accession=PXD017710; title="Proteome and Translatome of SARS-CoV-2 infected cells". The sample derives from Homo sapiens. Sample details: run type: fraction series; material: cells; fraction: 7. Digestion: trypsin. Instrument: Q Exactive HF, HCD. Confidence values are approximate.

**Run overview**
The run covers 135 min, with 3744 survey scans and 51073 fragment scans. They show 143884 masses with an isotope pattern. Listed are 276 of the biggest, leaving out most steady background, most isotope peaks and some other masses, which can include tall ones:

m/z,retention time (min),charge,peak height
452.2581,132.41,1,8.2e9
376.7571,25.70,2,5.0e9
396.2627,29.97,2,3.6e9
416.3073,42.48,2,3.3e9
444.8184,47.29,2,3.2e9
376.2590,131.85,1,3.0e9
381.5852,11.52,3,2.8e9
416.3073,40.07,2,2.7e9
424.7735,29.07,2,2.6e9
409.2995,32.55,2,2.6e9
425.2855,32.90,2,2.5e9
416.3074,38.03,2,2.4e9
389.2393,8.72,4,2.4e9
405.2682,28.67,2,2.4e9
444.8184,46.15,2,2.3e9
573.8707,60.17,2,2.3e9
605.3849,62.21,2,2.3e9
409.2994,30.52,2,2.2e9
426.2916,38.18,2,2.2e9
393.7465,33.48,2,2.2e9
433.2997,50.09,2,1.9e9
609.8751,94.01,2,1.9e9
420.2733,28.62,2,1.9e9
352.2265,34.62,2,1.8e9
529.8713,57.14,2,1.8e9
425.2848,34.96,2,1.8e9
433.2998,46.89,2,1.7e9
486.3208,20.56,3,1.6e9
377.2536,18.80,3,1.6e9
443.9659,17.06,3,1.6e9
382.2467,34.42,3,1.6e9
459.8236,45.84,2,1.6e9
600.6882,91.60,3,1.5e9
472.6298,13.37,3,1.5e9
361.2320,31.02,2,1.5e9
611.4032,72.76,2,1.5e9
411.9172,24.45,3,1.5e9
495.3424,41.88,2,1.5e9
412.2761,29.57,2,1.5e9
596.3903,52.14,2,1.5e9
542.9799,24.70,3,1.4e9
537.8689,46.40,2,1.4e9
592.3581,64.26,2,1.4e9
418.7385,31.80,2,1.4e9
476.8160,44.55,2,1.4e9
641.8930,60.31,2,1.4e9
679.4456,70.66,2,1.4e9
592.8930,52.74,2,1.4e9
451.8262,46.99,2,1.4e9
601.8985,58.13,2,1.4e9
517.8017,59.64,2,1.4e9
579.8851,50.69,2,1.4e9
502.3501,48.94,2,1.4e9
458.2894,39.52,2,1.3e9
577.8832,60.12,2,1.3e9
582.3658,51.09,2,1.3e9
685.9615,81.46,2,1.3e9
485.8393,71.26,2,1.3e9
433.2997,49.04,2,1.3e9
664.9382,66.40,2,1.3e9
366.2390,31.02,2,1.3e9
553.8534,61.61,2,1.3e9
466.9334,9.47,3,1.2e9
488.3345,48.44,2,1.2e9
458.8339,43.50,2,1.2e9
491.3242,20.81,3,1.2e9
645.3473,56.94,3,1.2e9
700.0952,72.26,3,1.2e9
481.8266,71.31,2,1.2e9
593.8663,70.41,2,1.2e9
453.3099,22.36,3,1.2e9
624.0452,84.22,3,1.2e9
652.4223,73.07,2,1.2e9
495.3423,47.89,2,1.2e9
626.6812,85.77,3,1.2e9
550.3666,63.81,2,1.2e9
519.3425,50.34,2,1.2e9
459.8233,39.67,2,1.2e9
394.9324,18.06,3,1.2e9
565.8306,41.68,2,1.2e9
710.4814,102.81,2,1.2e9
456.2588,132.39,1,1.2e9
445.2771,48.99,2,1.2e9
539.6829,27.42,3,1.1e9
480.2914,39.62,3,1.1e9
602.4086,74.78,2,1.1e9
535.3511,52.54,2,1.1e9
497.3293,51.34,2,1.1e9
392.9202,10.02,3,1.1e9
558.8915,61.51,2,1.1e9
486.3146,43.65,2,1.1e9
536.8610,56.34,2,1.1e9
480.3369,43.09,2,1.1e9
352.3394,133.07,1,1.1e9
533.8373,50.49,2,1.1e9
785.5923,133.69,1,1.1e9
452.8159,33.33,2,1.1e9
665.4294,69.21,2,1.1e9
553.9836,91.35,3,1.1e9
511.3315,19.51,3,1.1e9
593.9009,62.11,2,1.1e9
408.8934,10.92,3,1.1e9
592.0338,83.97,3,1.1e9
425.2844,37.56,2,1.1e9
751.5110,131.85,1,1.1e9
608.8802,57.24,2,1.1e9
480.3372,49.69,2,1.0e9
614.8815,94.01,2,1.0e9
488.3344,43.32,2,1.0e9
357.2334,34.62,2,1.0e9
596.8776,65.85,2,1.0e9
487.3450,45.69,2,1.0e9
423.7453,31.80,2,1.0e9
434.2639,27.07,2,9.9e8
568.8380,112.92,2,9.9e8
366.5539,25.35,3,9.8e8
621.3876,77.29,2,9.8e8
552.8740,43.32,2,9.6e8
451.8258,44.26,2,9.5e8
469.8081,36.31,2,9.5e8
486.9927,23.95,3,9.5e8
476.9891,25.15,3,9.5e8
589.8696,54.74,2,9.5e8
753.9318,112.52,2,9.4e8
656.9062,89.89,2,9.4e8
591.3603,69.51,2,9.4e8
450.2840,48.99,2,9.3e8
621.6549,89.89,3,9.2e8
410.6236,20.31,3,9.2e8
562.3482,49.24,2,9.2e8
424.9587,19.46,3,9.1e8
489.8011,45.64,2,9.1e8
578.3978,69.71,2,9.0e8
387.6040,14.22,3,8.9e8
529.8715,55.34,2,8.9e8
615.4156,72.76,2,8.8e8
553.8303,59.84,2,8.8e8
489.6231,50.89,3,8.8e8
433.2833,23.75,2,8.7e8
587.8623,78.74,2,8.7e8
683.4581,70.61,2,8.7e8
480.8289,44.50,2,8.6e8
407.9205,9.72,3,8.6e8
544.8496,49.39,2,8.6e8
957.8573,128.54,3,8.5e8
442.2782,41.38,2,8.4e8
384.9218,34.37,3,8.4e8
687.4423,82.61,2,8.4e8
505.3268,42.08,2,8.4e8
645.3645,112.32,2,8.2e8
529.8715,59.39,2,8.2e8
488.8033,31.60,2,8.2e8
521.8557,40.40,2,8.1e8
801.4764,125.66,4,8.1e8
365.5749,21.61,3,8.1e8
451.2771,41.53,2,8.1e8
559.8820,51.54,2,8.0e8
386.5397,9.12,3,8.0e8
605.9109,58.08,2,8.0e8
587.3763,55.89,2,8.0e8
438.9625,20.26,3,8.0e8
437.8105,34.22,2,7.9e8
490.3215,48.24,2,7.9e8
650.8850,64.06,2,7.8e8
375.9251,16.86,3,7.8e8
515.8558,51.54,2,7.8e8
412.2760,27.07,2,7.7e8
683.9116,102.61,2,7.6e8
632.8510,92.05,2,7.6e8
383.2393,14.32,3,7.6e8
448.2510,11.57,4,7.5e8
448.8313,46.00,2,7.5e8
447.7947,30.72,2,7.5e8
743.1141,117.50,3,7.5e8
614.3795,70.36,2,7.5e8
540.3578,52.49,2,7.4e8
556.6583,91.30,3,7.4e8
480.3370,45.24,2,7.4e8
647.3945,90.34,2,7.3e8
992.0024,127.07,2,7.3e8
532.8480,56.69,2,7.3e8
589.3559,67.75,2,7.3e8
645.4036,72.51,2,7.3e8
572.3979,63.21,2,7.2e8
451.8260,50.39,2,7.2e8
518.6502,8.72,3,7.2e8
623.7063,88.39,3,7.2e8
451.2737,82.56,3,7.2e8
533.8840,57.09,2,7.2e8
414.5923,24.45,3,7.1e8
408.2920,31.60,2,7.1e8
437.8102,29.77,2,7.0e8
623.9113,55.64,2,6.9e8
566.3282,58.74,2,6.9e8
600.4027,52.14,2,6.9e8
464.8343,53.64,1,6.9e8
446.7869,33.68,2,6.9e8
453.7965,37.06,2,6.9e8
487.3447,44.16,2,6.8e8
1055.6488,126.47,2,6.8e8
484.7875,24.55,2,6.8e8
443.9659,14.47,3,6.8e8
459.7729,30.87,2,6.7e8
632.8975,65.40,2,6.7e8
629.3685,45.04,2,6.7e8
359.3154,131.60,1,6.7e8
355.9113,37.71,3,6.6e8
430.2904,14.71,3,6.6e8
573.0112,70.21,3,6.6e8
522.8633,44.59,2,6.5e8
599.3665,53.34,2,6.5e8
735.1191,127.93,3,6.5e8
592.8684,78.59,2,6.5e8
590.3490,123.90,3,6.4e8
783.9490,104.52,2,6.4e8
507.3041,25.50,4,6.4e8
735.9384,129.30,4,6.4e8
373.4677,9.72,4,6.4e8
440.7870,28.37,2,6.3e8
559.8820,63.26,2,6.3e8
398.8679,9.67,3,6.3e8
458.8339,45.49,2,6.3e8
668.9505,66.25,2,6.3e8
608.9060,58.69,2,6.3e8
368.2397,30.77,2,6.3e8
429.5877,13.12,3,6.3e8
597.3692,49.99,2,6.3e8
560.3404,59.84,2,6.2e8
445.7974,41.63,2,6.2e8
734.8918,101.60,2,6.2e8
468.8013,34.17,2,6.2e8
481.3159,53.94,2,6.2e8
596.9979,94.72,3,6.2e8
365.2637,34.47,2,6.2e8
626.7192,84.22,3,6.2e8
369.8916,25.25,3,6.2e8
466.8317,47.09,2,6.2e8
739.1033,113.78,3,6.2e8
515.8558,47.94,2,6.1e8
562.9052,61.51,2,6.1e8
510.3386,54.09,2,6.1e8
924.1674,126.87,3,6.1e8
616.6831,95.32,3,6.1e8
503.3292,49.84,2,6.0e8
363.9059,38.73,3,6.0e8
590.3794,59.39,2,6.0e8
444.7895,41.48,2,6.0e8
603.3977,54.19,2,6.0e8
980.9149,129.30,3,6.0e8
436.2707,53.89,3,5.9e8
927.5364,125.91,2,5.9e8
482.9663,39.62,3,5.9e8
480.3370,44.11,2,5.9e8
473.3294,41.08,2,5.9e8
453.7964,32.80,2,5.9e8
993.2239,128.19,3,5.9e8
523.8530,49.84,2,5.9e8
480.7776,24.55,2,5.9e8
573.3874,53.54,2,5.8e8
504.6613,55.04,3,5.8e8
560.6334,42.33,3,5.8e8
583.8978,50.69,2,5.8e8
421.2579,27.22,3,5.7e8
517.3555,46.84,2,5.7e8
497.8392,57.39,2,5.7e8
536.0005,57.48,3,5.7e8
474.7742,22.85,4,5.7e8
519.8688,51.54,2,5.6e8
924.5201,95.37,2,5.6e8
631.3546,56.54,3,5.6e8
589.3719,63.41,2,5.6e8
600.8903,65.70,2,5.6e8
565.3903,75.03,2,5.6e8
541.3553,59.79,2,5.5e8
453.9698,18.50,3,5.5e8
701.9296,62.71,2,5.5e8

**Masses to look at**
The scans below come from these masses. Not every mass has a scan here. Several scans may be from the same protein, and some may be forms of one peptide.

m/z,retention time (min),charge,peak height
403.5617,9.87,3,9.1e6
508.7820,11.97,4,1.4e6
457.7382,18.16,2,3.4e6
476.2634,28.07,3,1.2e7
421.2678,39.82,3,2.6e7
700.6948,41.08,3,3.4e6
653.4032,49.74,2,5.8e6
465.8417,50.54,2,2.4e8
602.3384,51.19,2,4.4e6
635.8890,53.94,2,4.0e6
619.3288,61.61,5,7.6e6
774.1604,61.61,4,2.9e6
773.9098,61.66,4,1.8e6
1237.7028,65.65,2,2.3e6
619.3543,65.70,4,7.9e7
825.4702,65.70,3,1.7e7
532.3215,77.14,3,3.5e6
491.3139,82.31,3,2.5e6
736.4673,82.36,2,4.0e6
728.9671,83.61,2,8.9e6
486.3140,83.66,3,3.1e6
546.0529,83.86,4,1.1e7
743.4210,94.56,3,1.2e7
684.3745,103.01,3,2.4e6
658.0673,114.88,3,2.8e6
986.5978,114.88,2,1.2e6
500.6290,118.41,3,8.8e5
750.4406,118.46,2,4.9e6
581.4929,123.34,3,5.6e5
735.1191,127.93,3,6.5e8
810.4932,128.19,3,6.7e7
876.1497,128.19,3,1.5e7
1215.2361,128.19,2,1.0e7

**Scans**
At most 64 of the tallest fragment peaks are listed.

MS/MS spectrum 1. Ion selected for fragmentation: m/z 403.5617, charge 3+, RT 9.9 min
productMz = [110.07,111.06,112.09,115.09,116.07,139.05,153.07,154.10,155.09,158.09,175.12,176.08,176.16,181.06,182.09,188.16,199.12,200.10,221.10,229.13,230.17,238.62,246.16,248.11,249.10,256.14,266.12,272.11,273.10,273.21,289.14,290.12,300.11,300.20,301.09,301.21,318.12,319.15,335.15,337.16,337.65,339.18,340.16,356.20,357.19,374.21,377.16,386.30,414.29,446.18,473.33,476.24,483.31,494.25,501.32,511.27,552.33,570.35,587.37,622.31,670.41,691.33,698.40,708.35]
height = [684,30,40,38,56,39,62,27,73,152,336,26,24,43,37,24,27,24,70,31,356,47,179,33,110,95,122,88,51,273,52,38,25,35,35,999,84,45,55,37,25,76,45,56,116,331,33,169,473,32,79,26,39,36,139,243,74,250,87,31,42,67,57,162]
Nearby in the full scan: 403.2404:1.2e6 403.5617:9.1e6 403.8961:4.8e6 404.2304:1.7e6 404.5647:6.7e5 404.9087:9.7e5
Fragment ions:
110.07,imm H
112.09,imm R-NH3
158.09,y1-NH3
175.12,y1
200.10,int. QA
229.13,y2-NH3
230.17,cleaved tag
246.16,y2
256.14,y4^2
266.12,int. QH
273.21,a1
301.21,b1
335.15,int. S[Dehydrated]QH
337.16,int. HQA
356.20,y3-H2O
357.19,y3-NH3
374.21,y3
386.30,a2
414.29,b2
473.33,a3
483.31,b3-H2O
494.25,y4-NH3
501.32,b3
511.27,y4
552.33,b4-H2O
570.35,b4
622.31,y5-NH3
670.41,a5
691.33,y6-NH3
698.40,b5
708.35,y6
Leading candidate: [TMT6plex]-ALSS[Dehydrated]QHQAR (prob. 0.90)

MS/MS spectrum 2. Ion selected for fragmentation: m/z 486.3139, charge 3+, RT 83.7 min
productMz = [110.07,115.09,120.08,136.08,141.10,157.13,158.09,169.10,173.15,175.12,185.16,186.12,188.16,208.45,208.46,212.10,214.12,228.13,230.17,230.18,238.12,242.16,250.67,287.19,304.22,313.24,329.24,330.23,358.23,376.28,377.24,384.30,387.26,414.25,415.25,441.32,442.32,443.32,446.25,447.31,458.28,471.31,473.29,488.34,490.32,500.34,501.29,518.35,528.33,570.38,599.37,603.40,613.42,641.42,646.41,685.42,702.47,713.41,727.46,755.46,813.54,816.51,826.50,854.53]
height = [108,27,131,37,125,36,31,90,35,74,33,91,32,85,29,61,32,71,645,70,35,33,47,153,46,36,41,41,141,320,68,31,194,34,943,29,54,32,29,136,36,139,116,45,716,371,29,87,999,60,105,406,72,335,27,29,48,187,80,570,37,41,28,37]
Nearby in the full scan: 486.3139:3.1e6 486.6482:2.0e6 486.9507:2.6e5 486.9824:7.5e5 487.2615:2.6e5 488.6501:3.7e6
Fragment ions:
186.12,int. NV-CO
214.12,int. NV
228.13,int. IN
230.17,cleaved tag
287.19,b1
376.28,y1
387.26,a2
415.25,b2
473.29,y2-NH3
490.32,y2
500.34,a3
528.33,b3
603.40,y3
613.42,a4
641.42,b4
702.47,y4
727.46,a5
755.46,b5
816.51,y5
854.53,b6
Leading candidate: [TMT6plex]-GQIINVLNK[TMT6plex] (prob. 0.99)

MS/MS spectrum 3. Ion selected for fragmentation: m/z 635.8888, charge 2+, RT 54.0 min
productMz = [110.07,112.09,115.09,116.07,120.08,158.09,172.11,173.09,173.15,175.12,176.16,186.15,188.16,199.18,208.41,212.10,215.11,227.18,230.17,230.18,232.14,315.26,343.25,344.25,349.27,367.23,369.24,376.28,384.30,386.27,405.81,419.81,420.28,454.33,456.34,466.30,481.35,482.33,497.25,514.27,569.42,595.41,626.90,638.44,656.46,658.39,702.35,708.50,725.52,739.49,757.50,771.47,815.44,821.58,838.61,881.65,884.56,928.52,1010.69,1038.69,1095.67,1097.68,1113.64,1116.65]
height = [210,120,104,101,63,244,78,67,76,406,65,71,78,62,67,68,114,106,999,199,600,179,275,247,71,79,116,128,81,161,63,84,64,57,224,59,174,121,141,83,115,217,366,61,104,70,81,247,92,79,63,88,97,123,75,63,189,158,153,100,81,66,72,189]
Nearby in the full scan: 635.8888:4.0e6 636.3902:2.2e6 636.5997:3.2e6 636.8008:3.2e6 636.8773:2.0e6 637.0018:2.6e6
Fragment ions:
112.09,imm R-NH3
158.09,y1-NH3
175.12,y1
230.17,cleaved tag
315.26,a1
343.25,b1
456.34,b2
497.25,y4-NH3
514.27,y4
569.42,b3
638.44,b4-H2O
656.46,b4
702.35,y6
739.49,b5-H2O
757.50,b5
815.44,y7
928.52,y8
Leading candidate: [TMT6plex]-LIISTPNQR (prob. 0.99)
Apparently also in the isolation window: [TMT6plex]-RIILLAEGR (2+, m/z 635.41): y2 232.14, y6 658.39, b4 725.52, y7 771.47, b5 838.61, y8 884.56, b7 1038.69

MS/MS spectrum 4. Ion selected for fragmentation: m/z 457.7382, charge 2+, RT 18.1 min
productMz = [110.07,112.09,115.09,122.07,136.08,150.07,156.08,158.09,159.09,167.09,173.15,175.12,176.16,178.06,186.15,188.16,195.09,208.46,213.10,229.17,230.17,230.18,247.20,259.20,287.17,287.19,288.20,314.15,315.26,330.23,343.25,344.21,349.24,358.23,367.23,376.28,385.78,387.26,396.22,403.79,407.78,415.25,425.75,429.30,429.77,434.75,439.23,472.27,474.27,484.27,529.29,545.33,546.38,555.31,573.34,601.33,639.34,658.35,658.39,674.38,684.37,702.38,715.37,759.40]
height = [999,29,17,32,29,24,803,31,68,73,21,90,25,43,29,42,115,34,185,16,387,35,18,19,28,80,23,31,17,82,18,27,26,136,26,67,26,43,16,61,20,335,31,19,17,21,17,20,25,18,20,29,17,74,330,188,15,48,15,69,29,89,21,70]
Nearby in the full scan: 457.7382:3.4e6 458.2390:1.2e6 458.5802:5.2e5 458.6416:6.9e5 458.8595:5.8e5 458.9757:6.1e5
Fragment ions: none
Leading candidate: no peptide assigned

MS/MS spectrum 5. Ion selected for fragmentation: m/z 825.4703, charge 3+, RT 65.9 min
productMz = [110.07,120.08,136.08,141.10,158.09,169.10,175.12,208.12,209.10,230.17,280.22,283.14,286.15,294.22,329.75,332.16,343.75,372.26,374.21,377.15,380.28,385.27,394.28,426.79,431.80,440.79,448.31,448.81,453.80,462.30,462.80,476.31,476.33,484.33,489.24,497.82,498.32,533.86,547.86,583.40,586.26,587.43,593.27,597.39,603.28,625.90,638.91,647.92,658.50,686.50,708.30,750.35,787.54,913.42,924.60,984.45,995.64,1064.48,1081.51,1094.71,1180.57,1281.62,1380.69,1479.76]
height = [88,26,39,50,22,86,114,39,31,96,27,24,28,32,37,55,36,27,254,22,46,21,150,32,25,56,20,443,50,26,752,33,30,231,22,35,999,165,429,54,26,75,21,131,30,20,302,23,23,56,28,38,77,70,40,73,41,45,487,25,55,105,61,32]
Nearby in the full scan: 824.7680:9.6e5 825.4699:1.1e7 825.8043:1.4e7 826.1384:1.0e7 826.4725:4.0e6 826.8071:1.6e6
Fragment ions:
110.07,imm H
120.08,imm F
136.08,imm Y
141.10,int. PA-CO
158.09,y1-NH3
169.10,int. PA
175.12,y1
209.10,int. HA
230.17,cleaved tag
286.15,y2-NH3
294.22,b1^2
332.16,int. PAY
343.75,b2^2
374.21,y3
377.15,int. FND
385.27,b3-H2O^2
394.28,b3^2
453.80,b4-H2O^2
462.80,b4^2
489.24,y4
498.32,b5^2
547.86,b6^2
586.26,y5-NH3
587.43,b1
593.27,int. PAYFN
597.39,b7^2
603.28,y5
638.91,b8-H2O^2
647.92,b8^2
658.50,a2
686.50,b2
708.30,int. PAYFND
750.35,y6
787.54,b3
913.42,y7
924.60,b4
984.45,y8
995.64,b5
1064.48,y9-NH3
1081.51,y9
1094.71,b6
1180.57,y10
1281.62,y11
1380.69,y12
1479.76,y13
Leading candidate: [TMT6plex]-K[TMT6plex]VTHAVVTVPAYFNDAQR (prob. 0.99)

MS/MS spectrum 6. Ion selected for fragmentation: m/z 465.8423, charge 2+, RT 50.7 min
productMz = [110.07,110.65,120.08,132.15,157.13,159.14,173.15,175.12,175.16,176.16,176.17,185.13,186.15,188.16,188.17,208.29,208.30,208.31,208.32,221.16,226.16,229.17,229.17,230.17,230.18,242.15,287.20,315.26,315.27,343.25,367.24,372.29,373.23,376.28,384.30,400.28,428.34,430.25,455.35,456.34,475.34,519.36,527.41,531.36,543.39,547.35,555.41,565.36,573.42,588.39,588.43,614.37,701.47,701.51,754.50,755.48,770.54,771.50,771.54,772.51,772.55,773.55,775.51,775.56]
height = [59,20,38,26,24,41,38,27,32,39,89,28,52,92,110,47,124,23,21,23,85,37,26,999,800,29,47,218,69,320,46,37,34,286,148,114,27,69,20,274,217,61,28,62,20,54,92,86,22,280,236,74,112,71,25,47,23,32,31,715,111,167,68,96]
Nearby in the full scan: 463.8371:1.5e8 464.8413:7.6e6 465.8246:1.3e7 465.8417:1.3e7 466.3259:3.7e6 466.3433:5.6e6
Fragment ions: none
Leading candidate: unknown

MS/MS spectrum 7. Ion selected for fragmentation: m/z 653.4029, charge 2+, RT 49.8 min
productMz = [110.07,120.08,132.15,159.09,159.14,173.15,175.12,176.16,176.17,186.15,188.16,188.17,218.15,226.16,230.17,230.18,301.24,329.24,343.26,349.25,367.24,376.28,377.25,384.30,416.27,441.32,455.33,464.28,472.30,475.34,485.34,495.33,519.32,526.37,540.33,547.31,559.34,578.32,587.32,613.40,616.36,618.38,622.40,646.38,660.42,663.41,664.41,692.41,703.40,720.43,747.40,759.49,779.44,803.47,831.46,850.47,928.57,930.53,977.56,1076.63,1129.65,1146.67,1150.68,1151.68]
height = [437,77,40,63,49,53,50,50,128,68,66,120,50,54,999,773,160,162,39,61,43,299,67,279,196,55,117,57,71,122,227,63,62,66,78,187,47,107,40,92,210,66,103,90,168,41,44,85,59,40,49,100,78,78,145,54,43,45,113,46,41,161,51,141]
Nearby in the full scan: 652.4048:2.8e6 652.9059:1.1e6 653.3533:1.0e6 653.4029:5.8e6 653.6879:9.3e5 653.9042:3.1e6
Fragment ions:
230.17,cleaved tag
301.24,a1
329.24,b1
376.28,y1
416.27,b2
475.34,y2
519.32,a3
547.31,b3
618.38,a4
646.38,b4
660.42,y4
703.40,b5
759.49,y5
803.47,a6
831.46,b6
930.53,b7
977.56,y7
Leading candidate: [TMT6plex]-VSMVGQVK[TMT6plex] (prob. 0.99)

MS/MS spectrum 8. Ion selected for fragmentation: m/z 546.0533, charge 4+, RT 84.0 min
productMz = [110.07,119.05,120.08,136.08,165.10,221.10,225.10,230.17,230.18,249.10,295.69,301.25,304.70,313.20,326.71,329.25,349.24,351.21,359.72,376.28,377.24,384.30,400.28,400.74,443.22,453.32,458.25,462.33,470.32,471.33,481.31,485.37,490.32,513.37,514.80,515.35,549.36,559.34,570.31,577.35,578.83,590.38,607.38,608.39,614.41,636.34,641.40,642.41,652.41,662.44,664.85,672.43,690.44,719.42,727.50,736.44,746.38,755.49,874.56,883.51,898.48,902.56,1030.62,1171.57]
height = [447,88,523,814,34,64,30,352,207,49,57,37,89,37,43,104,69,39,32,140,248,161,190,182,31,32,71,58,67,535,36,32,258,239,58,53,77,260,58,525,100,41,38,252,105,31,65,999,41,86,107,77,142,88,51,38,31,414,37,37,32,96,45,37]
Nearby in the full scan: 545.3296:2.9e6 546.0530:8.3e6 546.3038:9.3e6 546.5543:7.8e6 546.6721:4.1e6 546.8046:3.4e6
Fragment ions:
110.07,imm H
120.08,imm F
136.08,imm Y
230.17,cleaved tag
326.71,y3-NH3^2
349.24,a1
376.28,y1
377.24,b1
400.74,y4^2
458.25,y5^2
462.33,a2
490.32,b2
514.80,y6^2
515.35,y2-NH3
549.36,a3
559.34,b3-H2O
570.31,y7-NH3^2
577.35,b3
578.83,y7^2
636.34,y8^2
652.41,y3-NH3
662.44,a4
664.85,y9^2
672.43,b4-H2O
690.44,b4
746.38,y10^2
898.48,y5-NH3
Leading candidate: [TMT6plex]-FLSLYGDQIDMHRK[TMT6plex] (prob. 0.99)

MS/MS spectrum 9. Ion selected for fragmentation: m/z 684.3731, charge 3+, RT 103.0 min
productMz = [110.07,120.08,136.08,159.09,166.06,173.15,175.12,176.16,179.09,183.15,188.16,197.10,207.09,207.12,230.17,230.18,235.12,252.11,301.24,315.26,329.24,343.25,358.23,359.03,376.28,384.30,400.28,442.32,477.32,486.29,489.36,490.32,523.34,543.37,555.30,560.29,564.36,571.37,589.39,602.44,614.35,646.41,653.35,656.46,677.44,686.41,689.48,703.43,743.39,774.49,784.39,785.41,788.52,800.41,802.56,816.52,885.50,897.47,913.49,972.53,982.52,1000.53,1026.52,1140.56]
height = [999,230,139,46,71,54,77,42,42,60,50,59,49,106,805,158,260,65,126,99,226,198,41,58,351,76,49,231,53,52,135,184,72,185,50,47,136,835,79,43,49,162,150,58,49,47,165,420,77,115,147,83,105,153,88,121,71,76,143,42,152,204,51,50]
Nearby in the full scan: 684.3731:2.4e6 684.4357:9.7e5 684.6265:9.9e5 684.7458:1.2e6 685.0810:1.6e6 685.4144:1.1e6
Fragment ions:
110.07,imm H
120.08,imm F
230.17,cleaved tag
376.28,y1
477.32,y2
564.36,y3
653.35,b3
677.44,y4
774.49,y5
784.39,b4
897.47,b5
1026.52,b6
1140.56,b7
Leading candidate: [TMT6plex]-FFEMIENHPLSTK[TMT6plex] (prob. 0.99)

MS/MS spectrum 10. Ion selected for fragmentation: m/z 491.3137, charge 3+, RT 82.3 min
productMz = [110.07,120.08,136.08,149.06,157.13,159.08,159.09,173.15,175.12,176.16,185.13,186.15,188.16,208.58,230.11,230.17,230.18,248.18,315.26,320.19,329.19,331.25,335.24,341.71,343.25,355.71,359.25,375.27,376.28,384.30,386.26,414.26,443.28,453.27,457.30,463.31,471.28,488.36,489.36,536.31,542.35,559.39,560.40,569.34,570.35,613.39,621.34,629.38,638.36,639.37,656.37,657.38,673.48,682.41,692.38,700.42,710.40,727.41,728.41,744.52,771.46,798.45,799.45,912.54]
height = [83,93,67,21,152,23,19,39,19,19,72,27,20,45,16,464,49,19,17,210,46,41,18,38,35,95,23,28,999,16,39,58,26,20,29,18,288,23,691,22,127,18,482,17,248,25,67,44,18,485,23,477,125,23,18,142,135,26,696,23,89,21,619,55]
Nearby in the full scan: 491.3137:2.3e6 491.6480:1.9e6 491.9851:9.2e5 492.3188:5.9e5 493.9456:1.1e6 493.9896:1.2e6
Fragment ions:
157.13,int. AL-CO
159.08,int. SA
185.13,int. AL
230.11,int. SAA
230.17,cleaved tag
359.25,y1-NH3
376.28,y1
386.26,a2
414.26,b2
443.28,a3
453.27,b3-H2O
471.28,b3
489.36,y2
542.35,a4
560.40,y3
570.35,b4
629.38,a5
639.37,b5-H2O
657.38,b5
673.48,y4
700.42,a6
710.40,b6-H2O
728.41,b6
744.52,y5
771.46,a7
799.45,b7
912.54,b8
Leading candidate: [TMT6plex]-PSGVSAALALK[TMT6plex] (prob. 0.90)

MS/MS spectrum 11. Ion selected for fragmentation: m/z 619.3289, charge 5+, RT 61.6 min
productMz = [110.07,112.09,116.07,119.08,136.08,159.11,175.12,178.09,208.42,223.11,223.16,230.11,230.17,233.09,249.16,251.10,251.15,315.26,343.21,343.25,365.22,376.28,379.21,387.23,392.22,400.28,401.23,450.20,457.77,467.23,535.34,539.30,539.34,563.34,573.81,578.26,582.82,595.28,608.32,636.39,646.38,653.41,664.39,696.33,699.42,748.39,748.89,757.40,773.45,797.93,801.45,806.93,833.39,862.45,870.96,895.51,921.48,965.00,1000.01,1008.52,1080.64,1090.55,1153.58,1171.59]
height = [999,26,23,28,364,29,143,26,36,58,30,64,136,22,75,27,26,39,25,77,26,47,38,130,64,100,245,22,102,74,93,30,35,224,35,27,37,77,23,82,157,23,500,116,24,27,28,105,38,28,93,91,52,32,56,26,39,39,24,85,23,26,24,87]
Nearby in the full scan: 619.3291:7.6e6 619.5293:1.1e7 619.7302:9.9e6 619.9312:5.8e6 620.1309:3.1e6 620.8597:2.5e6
Fragment ions:
110.07,imm H
112.09,imm R-NH3
136.08,imm Y
175.12,y1
223.11,int. YS-CO
223.16,int. HL-CO
230.11,int. TQ
230.17,cleaved tag
233.09,int. YS-H2O
251.10,int. YS
251.15,int. HL
315.26,a1
343.21,int. SVR
343.25,b1
392.22,b5-H2O^2
400.28,b2
401.23,b5^2
450.20,y3-NH3
457.77,b6^2
467.23,y3
535.34,a3
539.30,b7^2
563.34,b3
573.81,b8-H2O^2
578.26,y4-NH3
582.82,b8^2
595.28,y4
636.39,a4
646.38,b4-H2O
664.39,b4
696.33,y5
748.39,y12-H2O^2
748.89,y12-NH3^2
757.40,y12^2
773.45,a5
797.93,y13-H2O^2
801.45,b5
806.93,y13^2
833.39,y6
862.45,y14-NH3^2
870.96,y14^2
921.48,y15^2
965.00,y16^2
1000.01,y17-NH3^2
1008.52,y17^2
1153.58,y9-H2O
1171.59,y9
Leading candidate: [TMT6plex]-LGYTHLYSSTQVSVRPLQHTQYER (prob. 0.99)

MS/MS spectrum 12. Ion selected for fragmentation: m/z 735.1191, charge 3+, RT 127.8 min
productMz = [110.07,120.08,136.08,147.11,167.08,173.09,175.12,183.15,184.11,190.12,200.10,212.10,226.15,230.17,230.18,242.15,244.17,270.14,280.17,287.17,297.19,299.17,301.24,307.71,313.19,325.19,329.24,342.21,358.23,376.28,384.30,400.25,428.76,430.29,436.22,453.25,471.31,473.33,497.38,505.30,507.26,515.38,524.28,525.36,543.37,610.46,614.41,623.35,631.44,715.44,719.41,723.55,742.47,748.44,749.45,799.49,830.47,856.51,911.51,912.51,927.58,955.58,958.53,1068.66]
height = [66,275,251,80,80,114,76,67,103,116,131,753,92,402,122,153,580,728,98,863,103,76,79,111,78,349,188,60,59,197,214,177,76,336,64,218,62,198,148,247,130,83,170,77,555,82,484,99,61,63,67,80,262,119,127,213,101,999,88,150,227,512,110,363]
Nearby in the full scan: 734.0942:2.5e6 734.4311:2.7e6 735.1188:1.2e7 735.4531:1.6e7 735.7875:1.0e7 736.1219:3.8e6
Fragment ions: none
Leading candidate: unidentified

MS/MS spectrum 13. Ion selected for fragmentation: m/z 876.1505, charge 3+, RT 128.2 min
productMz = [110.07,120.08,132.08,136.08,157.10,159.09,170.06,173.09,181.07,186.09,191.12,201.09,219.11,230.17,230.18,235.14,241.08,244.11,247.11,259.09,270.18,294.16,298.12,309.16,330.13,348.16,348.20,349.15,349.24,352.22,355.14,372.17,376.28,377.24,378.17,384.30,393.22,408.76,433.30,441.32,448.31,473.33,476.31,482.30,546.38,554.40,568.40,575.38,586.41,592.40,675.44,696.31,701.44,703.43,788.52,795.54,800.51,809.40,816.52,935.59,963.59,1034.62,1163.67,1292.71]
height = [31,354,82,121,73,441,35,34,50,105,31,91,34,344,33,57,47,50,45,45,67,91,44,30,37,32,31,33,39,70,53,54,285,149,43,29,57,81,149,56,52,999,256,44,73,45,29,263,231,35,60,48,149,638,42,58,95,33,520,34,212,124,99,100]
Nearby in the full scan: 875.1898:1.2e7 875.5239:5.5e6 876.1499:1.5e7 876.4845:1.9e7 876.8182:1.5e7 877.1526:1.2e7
Fragment ions:
120.08,imm F
136.08,imm Y
159.09,imm W
173.09,int. AE-CO
186.09,int. GQ
191.12,int. FA-CO
201.09,int. AE
219.11,int. FA
230.17,cleaved tag
241.08,int. EE-H2O
244.11,int. WG
259.09,int. EE
330.13,int. AEE
348.16,int. FAE
349.15,int. GQY
349.24,a1
372.17,int. WGQ
376.28,y1
377.24,b1
378.17,int. YVD
448.31,a2
473.33,y2
476.31,b2
568.40,y3-H2O
575.38,b3
586.41,y3
675.44,a4
701.44,y4
703.43,b4
788.52,a5
800.51,y5
816.52,b5
935.59,a6
963.59,b6
1034.62,b7
1163.67,b8
1292.71,b9
Leading candidate: [TMT6plex]-FVVQLFAEEWGQYVDLPK[TMT6plex] (prob. 0.98)

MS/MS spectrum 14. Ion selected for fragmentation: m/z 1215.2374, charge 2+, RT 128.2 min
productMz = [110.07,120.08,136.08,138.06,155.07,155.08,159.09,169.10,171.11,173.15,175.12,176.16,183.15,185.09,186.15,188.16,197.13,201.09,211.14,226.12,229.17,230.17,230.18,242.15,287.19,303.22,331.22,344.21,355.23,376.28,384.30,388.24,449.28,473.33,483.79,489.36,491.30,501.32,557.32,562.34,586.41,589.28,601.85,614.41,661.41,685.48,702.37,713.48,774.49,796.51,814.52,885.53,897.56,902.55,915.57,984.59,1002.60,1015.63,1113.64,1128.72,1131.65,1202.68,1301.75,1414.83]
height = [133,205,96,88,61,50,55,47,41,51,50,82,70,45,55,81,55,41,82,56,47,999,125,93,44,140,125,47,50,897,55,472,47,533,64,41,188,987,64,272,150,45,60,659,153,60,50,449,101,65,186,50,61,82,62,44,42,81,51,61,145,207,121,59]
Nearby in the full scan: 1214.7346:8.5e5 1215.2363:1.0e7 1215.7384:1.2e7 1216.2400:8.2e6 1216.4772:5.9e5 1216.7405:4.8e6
Fragment ions:
171.11,int. GI
201.09,int. EA
230.17,cleaved tag
242.15,int. LQ
303.22,a1
331.22,b1
355.23,int. LLQ
376.28,y1
388.24,b2
473.33,a3
491.30,y2
501.32,b3
562.34,y3
586.41,a4
614.41,b4
661.41,y4
685.48,a5
713.48,b5
774.49,y5
796.51,b6-H2O
814.52,b6
885.53,y6-NH3
897.56,b7-H2O
902.55,y6
915.57,b7
984.59,b8-H2O
1002.60,b8
1015.63,y7
1113.64,b9-H2O
1128.72,y8
1131.65,b9
1202.68,b10
1301.75,b11
1414.83,b12
Leading candidate: [TMT6plex]-TGIIVTTSEAVLLQLVADK[TMT6plex] (prob. 0.99)

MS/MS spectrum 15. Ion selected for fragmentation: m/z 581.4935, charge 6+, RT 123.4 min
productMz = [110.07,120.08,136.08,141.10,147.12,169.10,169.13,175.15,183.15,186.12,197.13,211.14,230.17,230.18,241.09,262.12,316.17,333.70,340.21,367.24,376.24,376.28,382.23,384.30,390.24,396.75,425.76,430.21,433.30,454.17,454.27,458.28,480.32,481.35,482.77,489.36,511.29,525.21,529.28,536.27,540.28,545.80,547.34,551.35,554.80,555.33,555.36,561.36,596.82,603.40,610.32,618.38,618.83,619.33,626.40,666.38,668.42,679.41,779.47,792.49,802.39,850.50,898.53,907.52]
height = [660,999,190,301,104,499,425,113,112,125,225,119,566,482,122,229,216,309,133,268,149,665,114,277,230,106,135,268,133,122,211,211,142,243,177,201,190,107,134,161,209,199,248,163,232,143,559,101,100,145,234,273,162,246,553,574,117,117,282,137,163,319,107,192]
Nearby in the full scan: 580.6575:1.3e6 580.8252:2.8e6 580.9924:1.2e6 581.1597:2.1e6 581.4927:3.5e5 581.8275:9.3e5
Fragment ions:
110.07,imm H
120.08,imm F
230.17,cleaved tag
316.17,int. PAF
340.21,b4^2
376.28,y1
396.75,b5^2
430.21,int. PAFN
480.32,b2
529.28,int. PAFNV
536.27,y9^2
547.34,y3
551.35,b3
610.32,b10-NH3^2
618.38,y4
618.83,b10^2
619.33,b10^2 iso1
679.41,b4
792.49,b5
Leading candidate: [TMT6plex]-HIAQLAGNSDLILPVPAFNVIN[Deamidated]GGSHAGNK[TMT6plex] (prob. 0.60) or [TMT6plex]-HIAQLAGNSDLILPVPAFNVINGGSHAGNK[TMT6plex] picked at isotope +1 (prob. 0.05) or [TMT6plex]-HIAQLAGNSDLILPVPAFN[Deamidated]VINGGSHAGNK[TMT6plex] (prob. 0.05)
The 1 Da shift has two readings: isotope or deamidation.

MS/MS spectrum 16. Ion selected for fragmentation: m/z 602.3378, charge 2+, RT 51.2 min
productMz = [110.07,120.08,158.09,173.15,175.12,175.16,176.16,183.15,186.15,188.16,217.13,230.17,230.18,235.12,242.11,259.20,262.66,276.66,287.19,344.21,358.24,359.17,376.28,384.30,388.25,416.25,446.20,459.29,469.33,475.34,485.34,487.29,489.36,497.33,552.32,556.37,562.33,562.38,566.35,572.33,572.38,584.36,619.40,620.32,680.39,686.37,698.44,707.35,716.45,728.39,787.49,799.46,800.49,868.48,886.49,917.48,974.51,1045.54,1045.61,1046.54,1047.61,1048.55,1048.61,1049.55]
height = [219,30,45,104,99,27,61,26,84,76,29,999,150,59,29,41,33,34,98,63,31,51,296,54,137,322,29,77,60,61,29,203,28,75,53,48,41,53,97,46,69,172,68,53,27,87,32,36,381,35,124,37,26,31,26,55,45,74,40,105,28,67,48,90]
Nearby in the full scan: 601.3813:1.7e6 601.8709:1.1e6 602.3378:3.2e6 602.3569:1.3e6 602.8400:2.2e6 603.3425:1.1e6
Fragment ions:
120.08,imm F
158.09,y1-NH3
175.12,y1
230.17,cleaved tag
259.20,a1
287.19,b1
359.17,y3-NH3
469.33,a3
497.33,b3
556.37,a4
566.35,b4-H2O
584.36,b4
620.32,y5
707.35,y6
917.48,y8
Leading candidate: [TMT6plex]-GPLSPFNSR (prob. 0.98)

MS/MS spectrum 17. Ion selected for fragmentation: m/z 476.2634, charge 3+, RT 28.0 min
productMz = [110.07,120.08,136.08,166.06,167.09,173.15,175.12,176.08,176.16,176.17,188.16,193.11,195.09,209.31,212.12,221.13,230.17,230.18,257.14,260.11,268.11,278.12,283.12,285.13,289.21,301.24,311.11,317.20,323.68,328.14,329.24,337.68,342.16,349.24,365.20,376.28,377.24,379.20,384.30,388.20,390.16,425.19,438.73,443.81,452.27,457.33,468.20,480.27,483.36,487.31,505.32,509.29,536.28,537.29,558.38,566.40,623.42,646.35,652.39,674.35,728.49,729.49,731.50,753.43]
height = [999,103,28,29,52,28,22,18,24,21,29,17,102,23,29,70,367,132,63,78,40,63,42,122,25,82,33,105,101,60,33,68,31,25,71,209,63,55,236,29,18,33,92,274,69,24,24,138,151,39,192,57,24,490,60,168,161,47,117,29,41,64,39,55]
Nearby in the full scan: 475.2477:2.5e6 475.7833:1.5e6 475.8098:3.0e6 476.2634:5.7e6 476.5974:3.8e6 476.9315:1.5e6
Fragment ions:
110.07,imm H
120.08,imm F
136.08,imm Y
167.09,int. GH-CO
195.09,int. GH
230.17,cleaved tag
289.21,a1
317.20,b1
337.68,b4^2
376.28,y1
379.20,b5-H2O^2
388.20,b5^2
452.27,a2
480.27,b2
487.31,y2-H2O
505.32,y2
509.29,a3
537.29,b3
646.35,a4
652.39,y3
674.35,b4
753.43,y4
Leading candidate: [TMT6plex]-SYGHTFEK[TMT6plex] (prob. 0.99)

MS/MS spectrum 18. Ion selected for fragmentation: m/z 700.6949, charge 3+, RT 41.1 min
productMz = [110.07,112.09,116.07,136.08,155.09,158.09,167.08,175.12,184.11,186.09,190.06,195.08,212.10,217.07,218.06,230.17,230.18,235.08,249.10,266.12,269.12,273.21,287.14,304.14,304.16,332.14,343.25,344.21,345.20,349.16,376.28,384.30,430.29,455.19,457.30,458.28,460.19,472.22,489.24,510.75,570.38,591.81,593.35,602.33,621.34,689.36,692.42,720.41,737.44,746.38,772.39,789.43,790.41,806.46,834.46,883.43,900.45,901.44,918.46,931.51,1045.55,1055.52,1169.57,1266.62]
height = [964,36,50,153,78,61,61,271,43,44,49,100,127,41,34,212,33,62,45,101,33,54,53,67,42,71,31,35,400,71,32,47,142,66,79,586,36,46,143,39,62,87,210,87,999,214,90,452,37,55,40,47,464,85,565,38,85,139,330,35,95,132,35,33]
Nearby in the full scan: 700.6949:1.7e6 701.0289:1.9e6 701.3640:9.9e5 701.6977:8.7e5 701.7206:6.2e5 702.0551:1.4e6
Fragment ions:
110.07,imm H
112.09,imm R-NH3
136.08,imm Y
158.09,y1-NH3
175.12,y1
184.11,int. NP-CO
186.09,int. GQ
212.10,int. NP
230.17,cleaved tag
266.12,int. HQ
287.14,y2-NH3
304.16,y2
345.20,b1
349.16,int. PNH
430.29,a2
458.28,b2
472.22,y4-NH3
489.24,y4
591.81,b8^2
593.35,a3
602.33,y5
621.34,b3
689.36,y6
692.42,a4
720.41,b4
772.39,y7-H2O
790.41,y7
806.46,a5
834.46,b5
900.45,y8-H2O
901.44,y8-NH3
918.46,y8
931.51,b6
1045.55,b7
1055.52,y9
1169.57,y10
1266.62,y11
Leading candidate: [TMT6plex]-DLYVNPNHQTSLGQER (prob. 0.99)

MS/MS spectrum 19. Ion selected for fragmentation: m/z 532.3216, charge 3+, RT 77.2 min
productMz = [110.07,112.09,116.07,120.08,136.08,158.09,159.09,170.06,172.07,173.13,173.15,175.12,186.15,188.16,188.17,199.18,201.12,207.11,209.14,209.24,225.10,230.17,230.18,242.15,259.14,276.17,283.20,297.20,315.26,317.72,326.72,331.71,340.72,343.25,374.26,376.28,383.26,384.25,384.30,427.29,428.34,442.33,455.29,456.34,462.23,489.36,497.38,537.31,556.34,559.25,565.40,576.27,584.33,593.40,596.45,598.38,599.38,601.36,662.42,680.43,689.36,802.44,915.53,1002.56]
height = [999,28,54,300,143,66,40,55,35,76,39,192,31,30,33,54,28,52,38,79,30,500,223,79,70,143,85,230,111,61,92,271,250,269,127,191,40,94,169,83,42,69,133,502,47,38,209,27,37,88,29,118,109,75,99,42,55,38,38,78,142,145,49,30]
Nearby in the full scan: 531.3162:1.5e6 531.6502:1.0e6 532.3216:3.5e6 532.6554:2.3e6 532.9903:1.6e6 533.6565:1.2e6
Fragment ions:
110.07,imm H
112.09,imm R-NH3
158.09,y1-NH3
172.07,int. NG
173.13,int. SI-CO
175.12,y1
201.12,int. SI
225.10,int. HS
230.17,cleaved tag
259.14,y2-NH3
276.17,y2
297.20,b3^2
315.26,a1
331.71,b4-H2O^2
340.72,b4^2
343.25,b1
427.29,int. SILL
428.34,a2
456.34,b2
462.23,y4
559.25,y5-NH3
565.40,a3
576.27,y5
593.40,b3
662.42,b4-H2O
680.43,b4
689.36,y6
802.44,y7
915.53,y8
1002.56,y9
Leading candidate: [TMT6plex]-ILHSILLNGETR (prob. 0.99)

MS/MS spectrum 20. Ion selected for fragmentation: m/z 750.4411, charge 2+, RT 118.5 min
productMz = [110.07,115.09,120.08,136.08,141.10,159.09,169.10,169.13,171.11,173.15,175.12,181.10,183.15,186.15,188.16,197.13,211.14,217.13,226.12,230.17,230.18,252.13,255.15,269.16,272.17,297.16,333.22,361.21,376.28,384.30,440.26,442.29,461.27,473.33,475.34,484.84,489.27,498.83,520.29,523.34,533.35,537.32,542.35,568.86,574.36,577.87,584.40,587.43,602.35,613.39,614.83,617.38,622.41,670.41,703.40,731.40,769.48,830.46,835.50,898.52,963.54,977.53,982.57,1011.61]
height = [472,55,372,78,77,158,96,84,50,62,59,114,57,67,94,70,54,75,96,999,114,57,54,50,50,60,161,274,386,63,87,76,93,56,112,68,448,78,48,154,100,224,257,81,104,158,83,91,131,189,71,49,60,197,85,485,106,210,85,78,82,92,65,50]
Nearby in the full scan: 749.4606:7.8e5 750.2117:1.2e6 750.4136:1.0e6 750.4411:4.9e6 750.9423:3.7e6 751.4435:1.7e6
Fragment ions:
120.08,imm F
230.17,cleaved tag
333.22,a1
361.21,b1
376.28,y1
461.27,a2
489.27,b2
523.34,y2
574.36,a3
602.35,b3
670.41,y3
703.40,a4
731.40,b4
769.48,y4
830.46,b5
898.52,y5
977.53,b6
1011.61,y6
Leading candidate: [TMT6plex]-MQIEVFFK[TMT6plex] (prob. 0.99)

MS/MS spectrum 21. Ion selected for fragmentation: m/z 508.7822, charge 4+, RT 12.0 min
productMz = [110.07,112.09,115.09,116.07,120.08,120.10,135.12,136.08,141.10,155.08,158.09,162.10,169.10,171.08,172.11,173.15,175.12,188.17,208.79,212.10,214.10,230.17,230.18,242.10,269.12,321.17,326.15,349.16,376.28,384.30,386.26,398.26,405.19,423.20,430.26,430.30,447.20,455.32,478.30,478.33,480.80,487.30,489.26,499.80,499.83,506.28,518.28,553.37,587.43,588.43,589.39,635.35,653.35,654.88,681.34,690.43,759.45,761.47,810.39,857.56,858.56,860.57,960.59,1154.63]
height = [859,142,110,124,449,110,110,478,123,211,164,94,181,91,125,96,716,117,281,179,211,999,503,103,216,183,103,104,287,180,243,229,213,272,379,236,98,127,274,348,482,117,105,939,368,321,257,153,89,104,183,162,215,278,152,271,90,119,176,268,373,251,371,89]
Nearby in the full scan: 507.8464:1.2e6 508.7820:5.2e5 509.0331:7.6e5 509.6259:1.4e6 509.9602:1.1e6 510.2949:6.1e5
Fragment ions: none
Leading candidate: no peptide assigned

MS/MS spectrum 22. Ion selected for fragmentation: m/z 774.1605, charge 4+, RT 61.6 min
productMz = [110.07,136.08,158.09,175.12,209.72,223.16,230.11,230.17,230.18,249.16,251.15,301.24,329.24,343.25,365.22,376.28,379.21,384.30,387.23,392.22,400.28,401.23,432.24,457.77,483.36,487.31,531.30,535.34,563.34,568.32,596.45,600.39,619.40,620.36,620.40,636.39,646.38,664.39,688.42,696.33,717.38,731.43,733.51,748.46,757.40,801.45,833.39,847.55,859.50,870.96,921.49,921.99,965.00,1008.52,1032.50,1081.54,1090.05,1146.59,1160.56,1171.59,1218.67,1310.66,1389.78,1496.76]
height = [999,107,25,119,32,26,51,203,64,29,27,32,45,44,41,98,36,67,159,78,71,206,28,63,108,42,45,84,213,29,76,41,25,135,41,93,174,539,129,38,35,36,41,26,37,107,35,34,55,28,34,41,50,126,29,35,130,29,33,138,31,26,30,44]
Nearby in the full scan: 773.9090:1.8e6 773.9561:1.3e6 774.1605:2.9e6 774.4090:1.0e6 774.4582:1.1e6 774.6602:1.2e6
Fragment ions:
110.07,imm H
136.08,imm Y
158.09,y1-NH3
175.12,y1
223.16,int. HL-CO
230.11,int. TQ
230.17,cleaved tag
251.15,int. HL
343.25,b1
392.22,b5-H2O^2
400.28,b2
401.23,b5^2
457.77,b6^2
535.34,a3
563.34,b3
636.39,a4
646.38,b4-H2O
664.39,b4
696.33,y5
757.40,y12^2
801.45,b5
833.39,y6
870.96,y14^2
921.49,y15^2
921.99,y15^2 iso1
965.00,y16^2
1008.52,y17^2
1081.54,y18-NH3^2
1090.05,y18^2
1146.59,y19^2
1171.59,y9
1310.66,y10-NH3
1496.76,y12-NH3
Leading candidate: [TMT6plex]-LGYTHLYSSTQVSVRPLQHTQYER picked at isotope +1 (prob. 0.99)

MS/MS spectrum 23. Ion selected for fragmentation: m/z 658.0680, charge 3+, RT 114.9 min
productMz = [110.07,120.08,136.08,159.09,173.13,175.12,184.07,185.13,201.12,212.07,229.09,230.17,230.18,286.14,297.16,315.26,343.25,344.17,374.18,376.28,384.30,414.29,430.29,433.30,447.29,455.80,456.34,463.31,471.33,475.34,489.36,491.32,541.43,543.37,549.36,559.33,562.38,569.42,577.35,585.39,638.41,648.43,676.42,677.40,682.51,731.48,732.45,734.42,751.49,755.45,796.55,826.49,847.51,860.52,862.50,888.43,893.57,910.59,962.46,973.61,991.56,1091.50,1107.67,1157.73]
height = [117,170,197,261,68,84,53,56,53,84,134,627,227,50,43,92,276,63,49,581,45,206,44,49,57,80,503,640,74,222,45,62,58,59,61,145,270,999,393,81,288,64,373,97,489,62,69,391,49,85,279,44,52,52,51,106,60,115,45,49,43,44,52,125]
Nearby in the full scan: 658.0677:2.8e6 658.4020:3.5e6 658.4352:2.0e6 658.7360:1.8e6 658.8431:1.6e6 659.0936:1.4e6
Fragment ions:
173.13,int. SL-CO
201.12,int. SL
229.09,int. NN
230.17,cleaved tag
286.14,int. LGD
315.26,a1
343.25,b1
376.28,y1
456.34,b2
463.31,y2
541.43,a3
562.38,y3
569.42,b3
677.40,y4
682.51,b4
734.42,y5
796.55,b5
847.51,y6
893.57,b6-NH3
910.59,b6
991.56,y8
1107.67,b9-H2O
Leading candidate: [TMT6plex]-LLLINNAGSLGDVSK[TMT6plex] (prob. 0.99)
Apparently also in the isolation window: [TMT6plex]-VTLPDAFLPAQVC[Carbamidomethyl]SAR (3+, m/z 658.70): y1 175.12, b2 430.29, b3 543.37, b5 755.45, b6 826.49, y8 888.43

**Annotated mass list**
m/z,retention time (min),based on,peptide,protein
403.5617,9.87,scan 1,[TMT6plex]-ALSS[Dehydrated]QHQAR,HSPA5
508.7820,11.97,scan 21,unknown,-
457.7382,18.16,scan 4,unknown,-
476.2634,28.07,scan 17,[TMT6plex]-SYGHTFEK[TMT6plex],ARFGEF2
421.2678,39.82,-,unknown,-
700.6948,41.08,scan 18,[TMT6plex]-DLYVNPNHQTSLGQER,ARFGEF2
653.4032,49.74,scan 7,[TMT6plex]-VSMVGQVK[TMT6plex],PPME1
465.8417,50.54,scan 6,unknown,-
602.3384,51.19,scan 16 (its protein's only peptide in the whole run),[TMT6plex]-GPLSPFNSR,PLEKHG3 (rests on one peptide)
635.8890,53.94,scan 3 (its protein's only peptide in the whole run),[TMT6plex]-LIISTPNQR,NSD3 (rests on one peptide)
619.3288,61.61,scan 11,[TMT6plex]-LGYTHLYSSTQVSVRPLQHTQYER,DDOST
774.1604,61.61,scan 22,[TMT6plex]-LGYTHLYSSTQVSVRPLQHTQYER picked at isotope +1,DDOST
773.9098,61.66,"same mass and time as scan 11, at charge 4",[TMT6plex]-LGYTHLYSSTQVSVRPLQHTQYER,DDOST
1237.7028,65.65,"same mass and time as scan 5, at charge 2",[TMT6plex]-K[TMT6plex]VTHAVVTVPAYFNDAQR,HSPA5
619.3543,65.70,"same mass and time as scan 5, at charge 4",[TMT6plex]-K[TMT6plex]VTHAVVTVPAYFNDAQR,HSPA5
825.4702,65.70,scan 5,[TMT6plex]-K[TMT6plex]VTHAVVTVPAYFNDAQR,HSPA5
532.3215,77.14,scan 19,[TMT6plex]-ILHSILLNGETR,UBE4B
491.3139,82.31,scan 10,[TMT6plex]-PSGVSAALALK[TMT6plex],-
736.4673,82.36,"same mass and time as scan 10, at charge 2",[TMT6plex]-PSGVSAALALK[TMT6plex],-
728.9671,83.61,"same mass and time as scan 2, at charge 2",[TMT6plex]-GQIINVLNK[TMT6plex],ITSN1
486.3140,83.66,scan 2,[TMT6plex]-GQIINVLNK[TMT6plex],ITSN1
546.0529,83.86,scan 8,[TMT6plex]-FLSLYGDQIDMHRK[TMT6plex],ISOC1
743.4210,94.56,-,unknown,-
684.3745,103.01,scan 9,[TMT6plex]-FFEMIENHPLSTK[TMT6plex],UBE4B
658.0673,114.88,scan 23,[TMT6plex]-LLLINNAGSLGDVSK[TMT6plex],SPR
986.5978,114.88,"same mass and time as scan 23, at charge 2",[TMT6plex]-LLLINNAGSLGDVSK[TMT6plex],SPR
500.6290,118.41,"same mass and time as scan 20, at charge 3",[TMT6plex]-MQIEVFFK[TMT6plex],ARFGEF2 (or a close relative)
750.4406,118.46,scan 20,[TMT6plex]-MQIEVFFK[TMT6plex],ARFGEF2 (or a close relative)
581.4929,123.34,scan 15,[TMT6plex]-HIAQLAGNSDLILPVPAFNVIN[Deamidated]GGSHAGNK[TMT6plex] (uncertain),"ENO2, if the peptide is right"
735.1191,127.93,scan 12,unknown,-
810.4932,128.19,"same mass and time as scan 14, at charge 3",[TMT6plex]-TGIIVTTSEAVLLQLVADK[TMT6plex],ISOC1
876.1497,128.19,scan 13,[TMT6plex]-FVVQLFAEEWGQYVDLPK[TMT6plex],ISOC1
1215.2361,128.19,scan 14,[TMT6plex]-TGIIVTTSEAVLLQLVADK[TMT6plex],ISOC1

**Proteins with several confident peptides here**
- Scans 1 and 5: 2 peptides of Endoplasmic reticulum chaperone BiP (HSPA5, P11021). These scans cover residues 164-181 and 298-306 of its 654 residues.
- Scans 8, 13 and 14: 3 peptides of Isochorismatase domain-containing protein 1 (ISOC1, Q96CN7). These scans cover residues 54-85 and 255-273 of its 298 residues.
- Scans 9 and 19: 2 peptides of Ubiquitin conjugation factor E4 B (UBE4B, O95155). These scans cover residues 643-654 and 952-964 of its 1302 residues.
- Scans 17, 18 and 20: 3 peptides of Brefeldin A-inhibited guanine nucleotide-exchange protein 2 (ARFGEF2, Q9Y6D5). These scans cover residues 472-479, 580-595 and 1361-1368 of its 1785 residues. 1 of the peptides could also come from a close relative.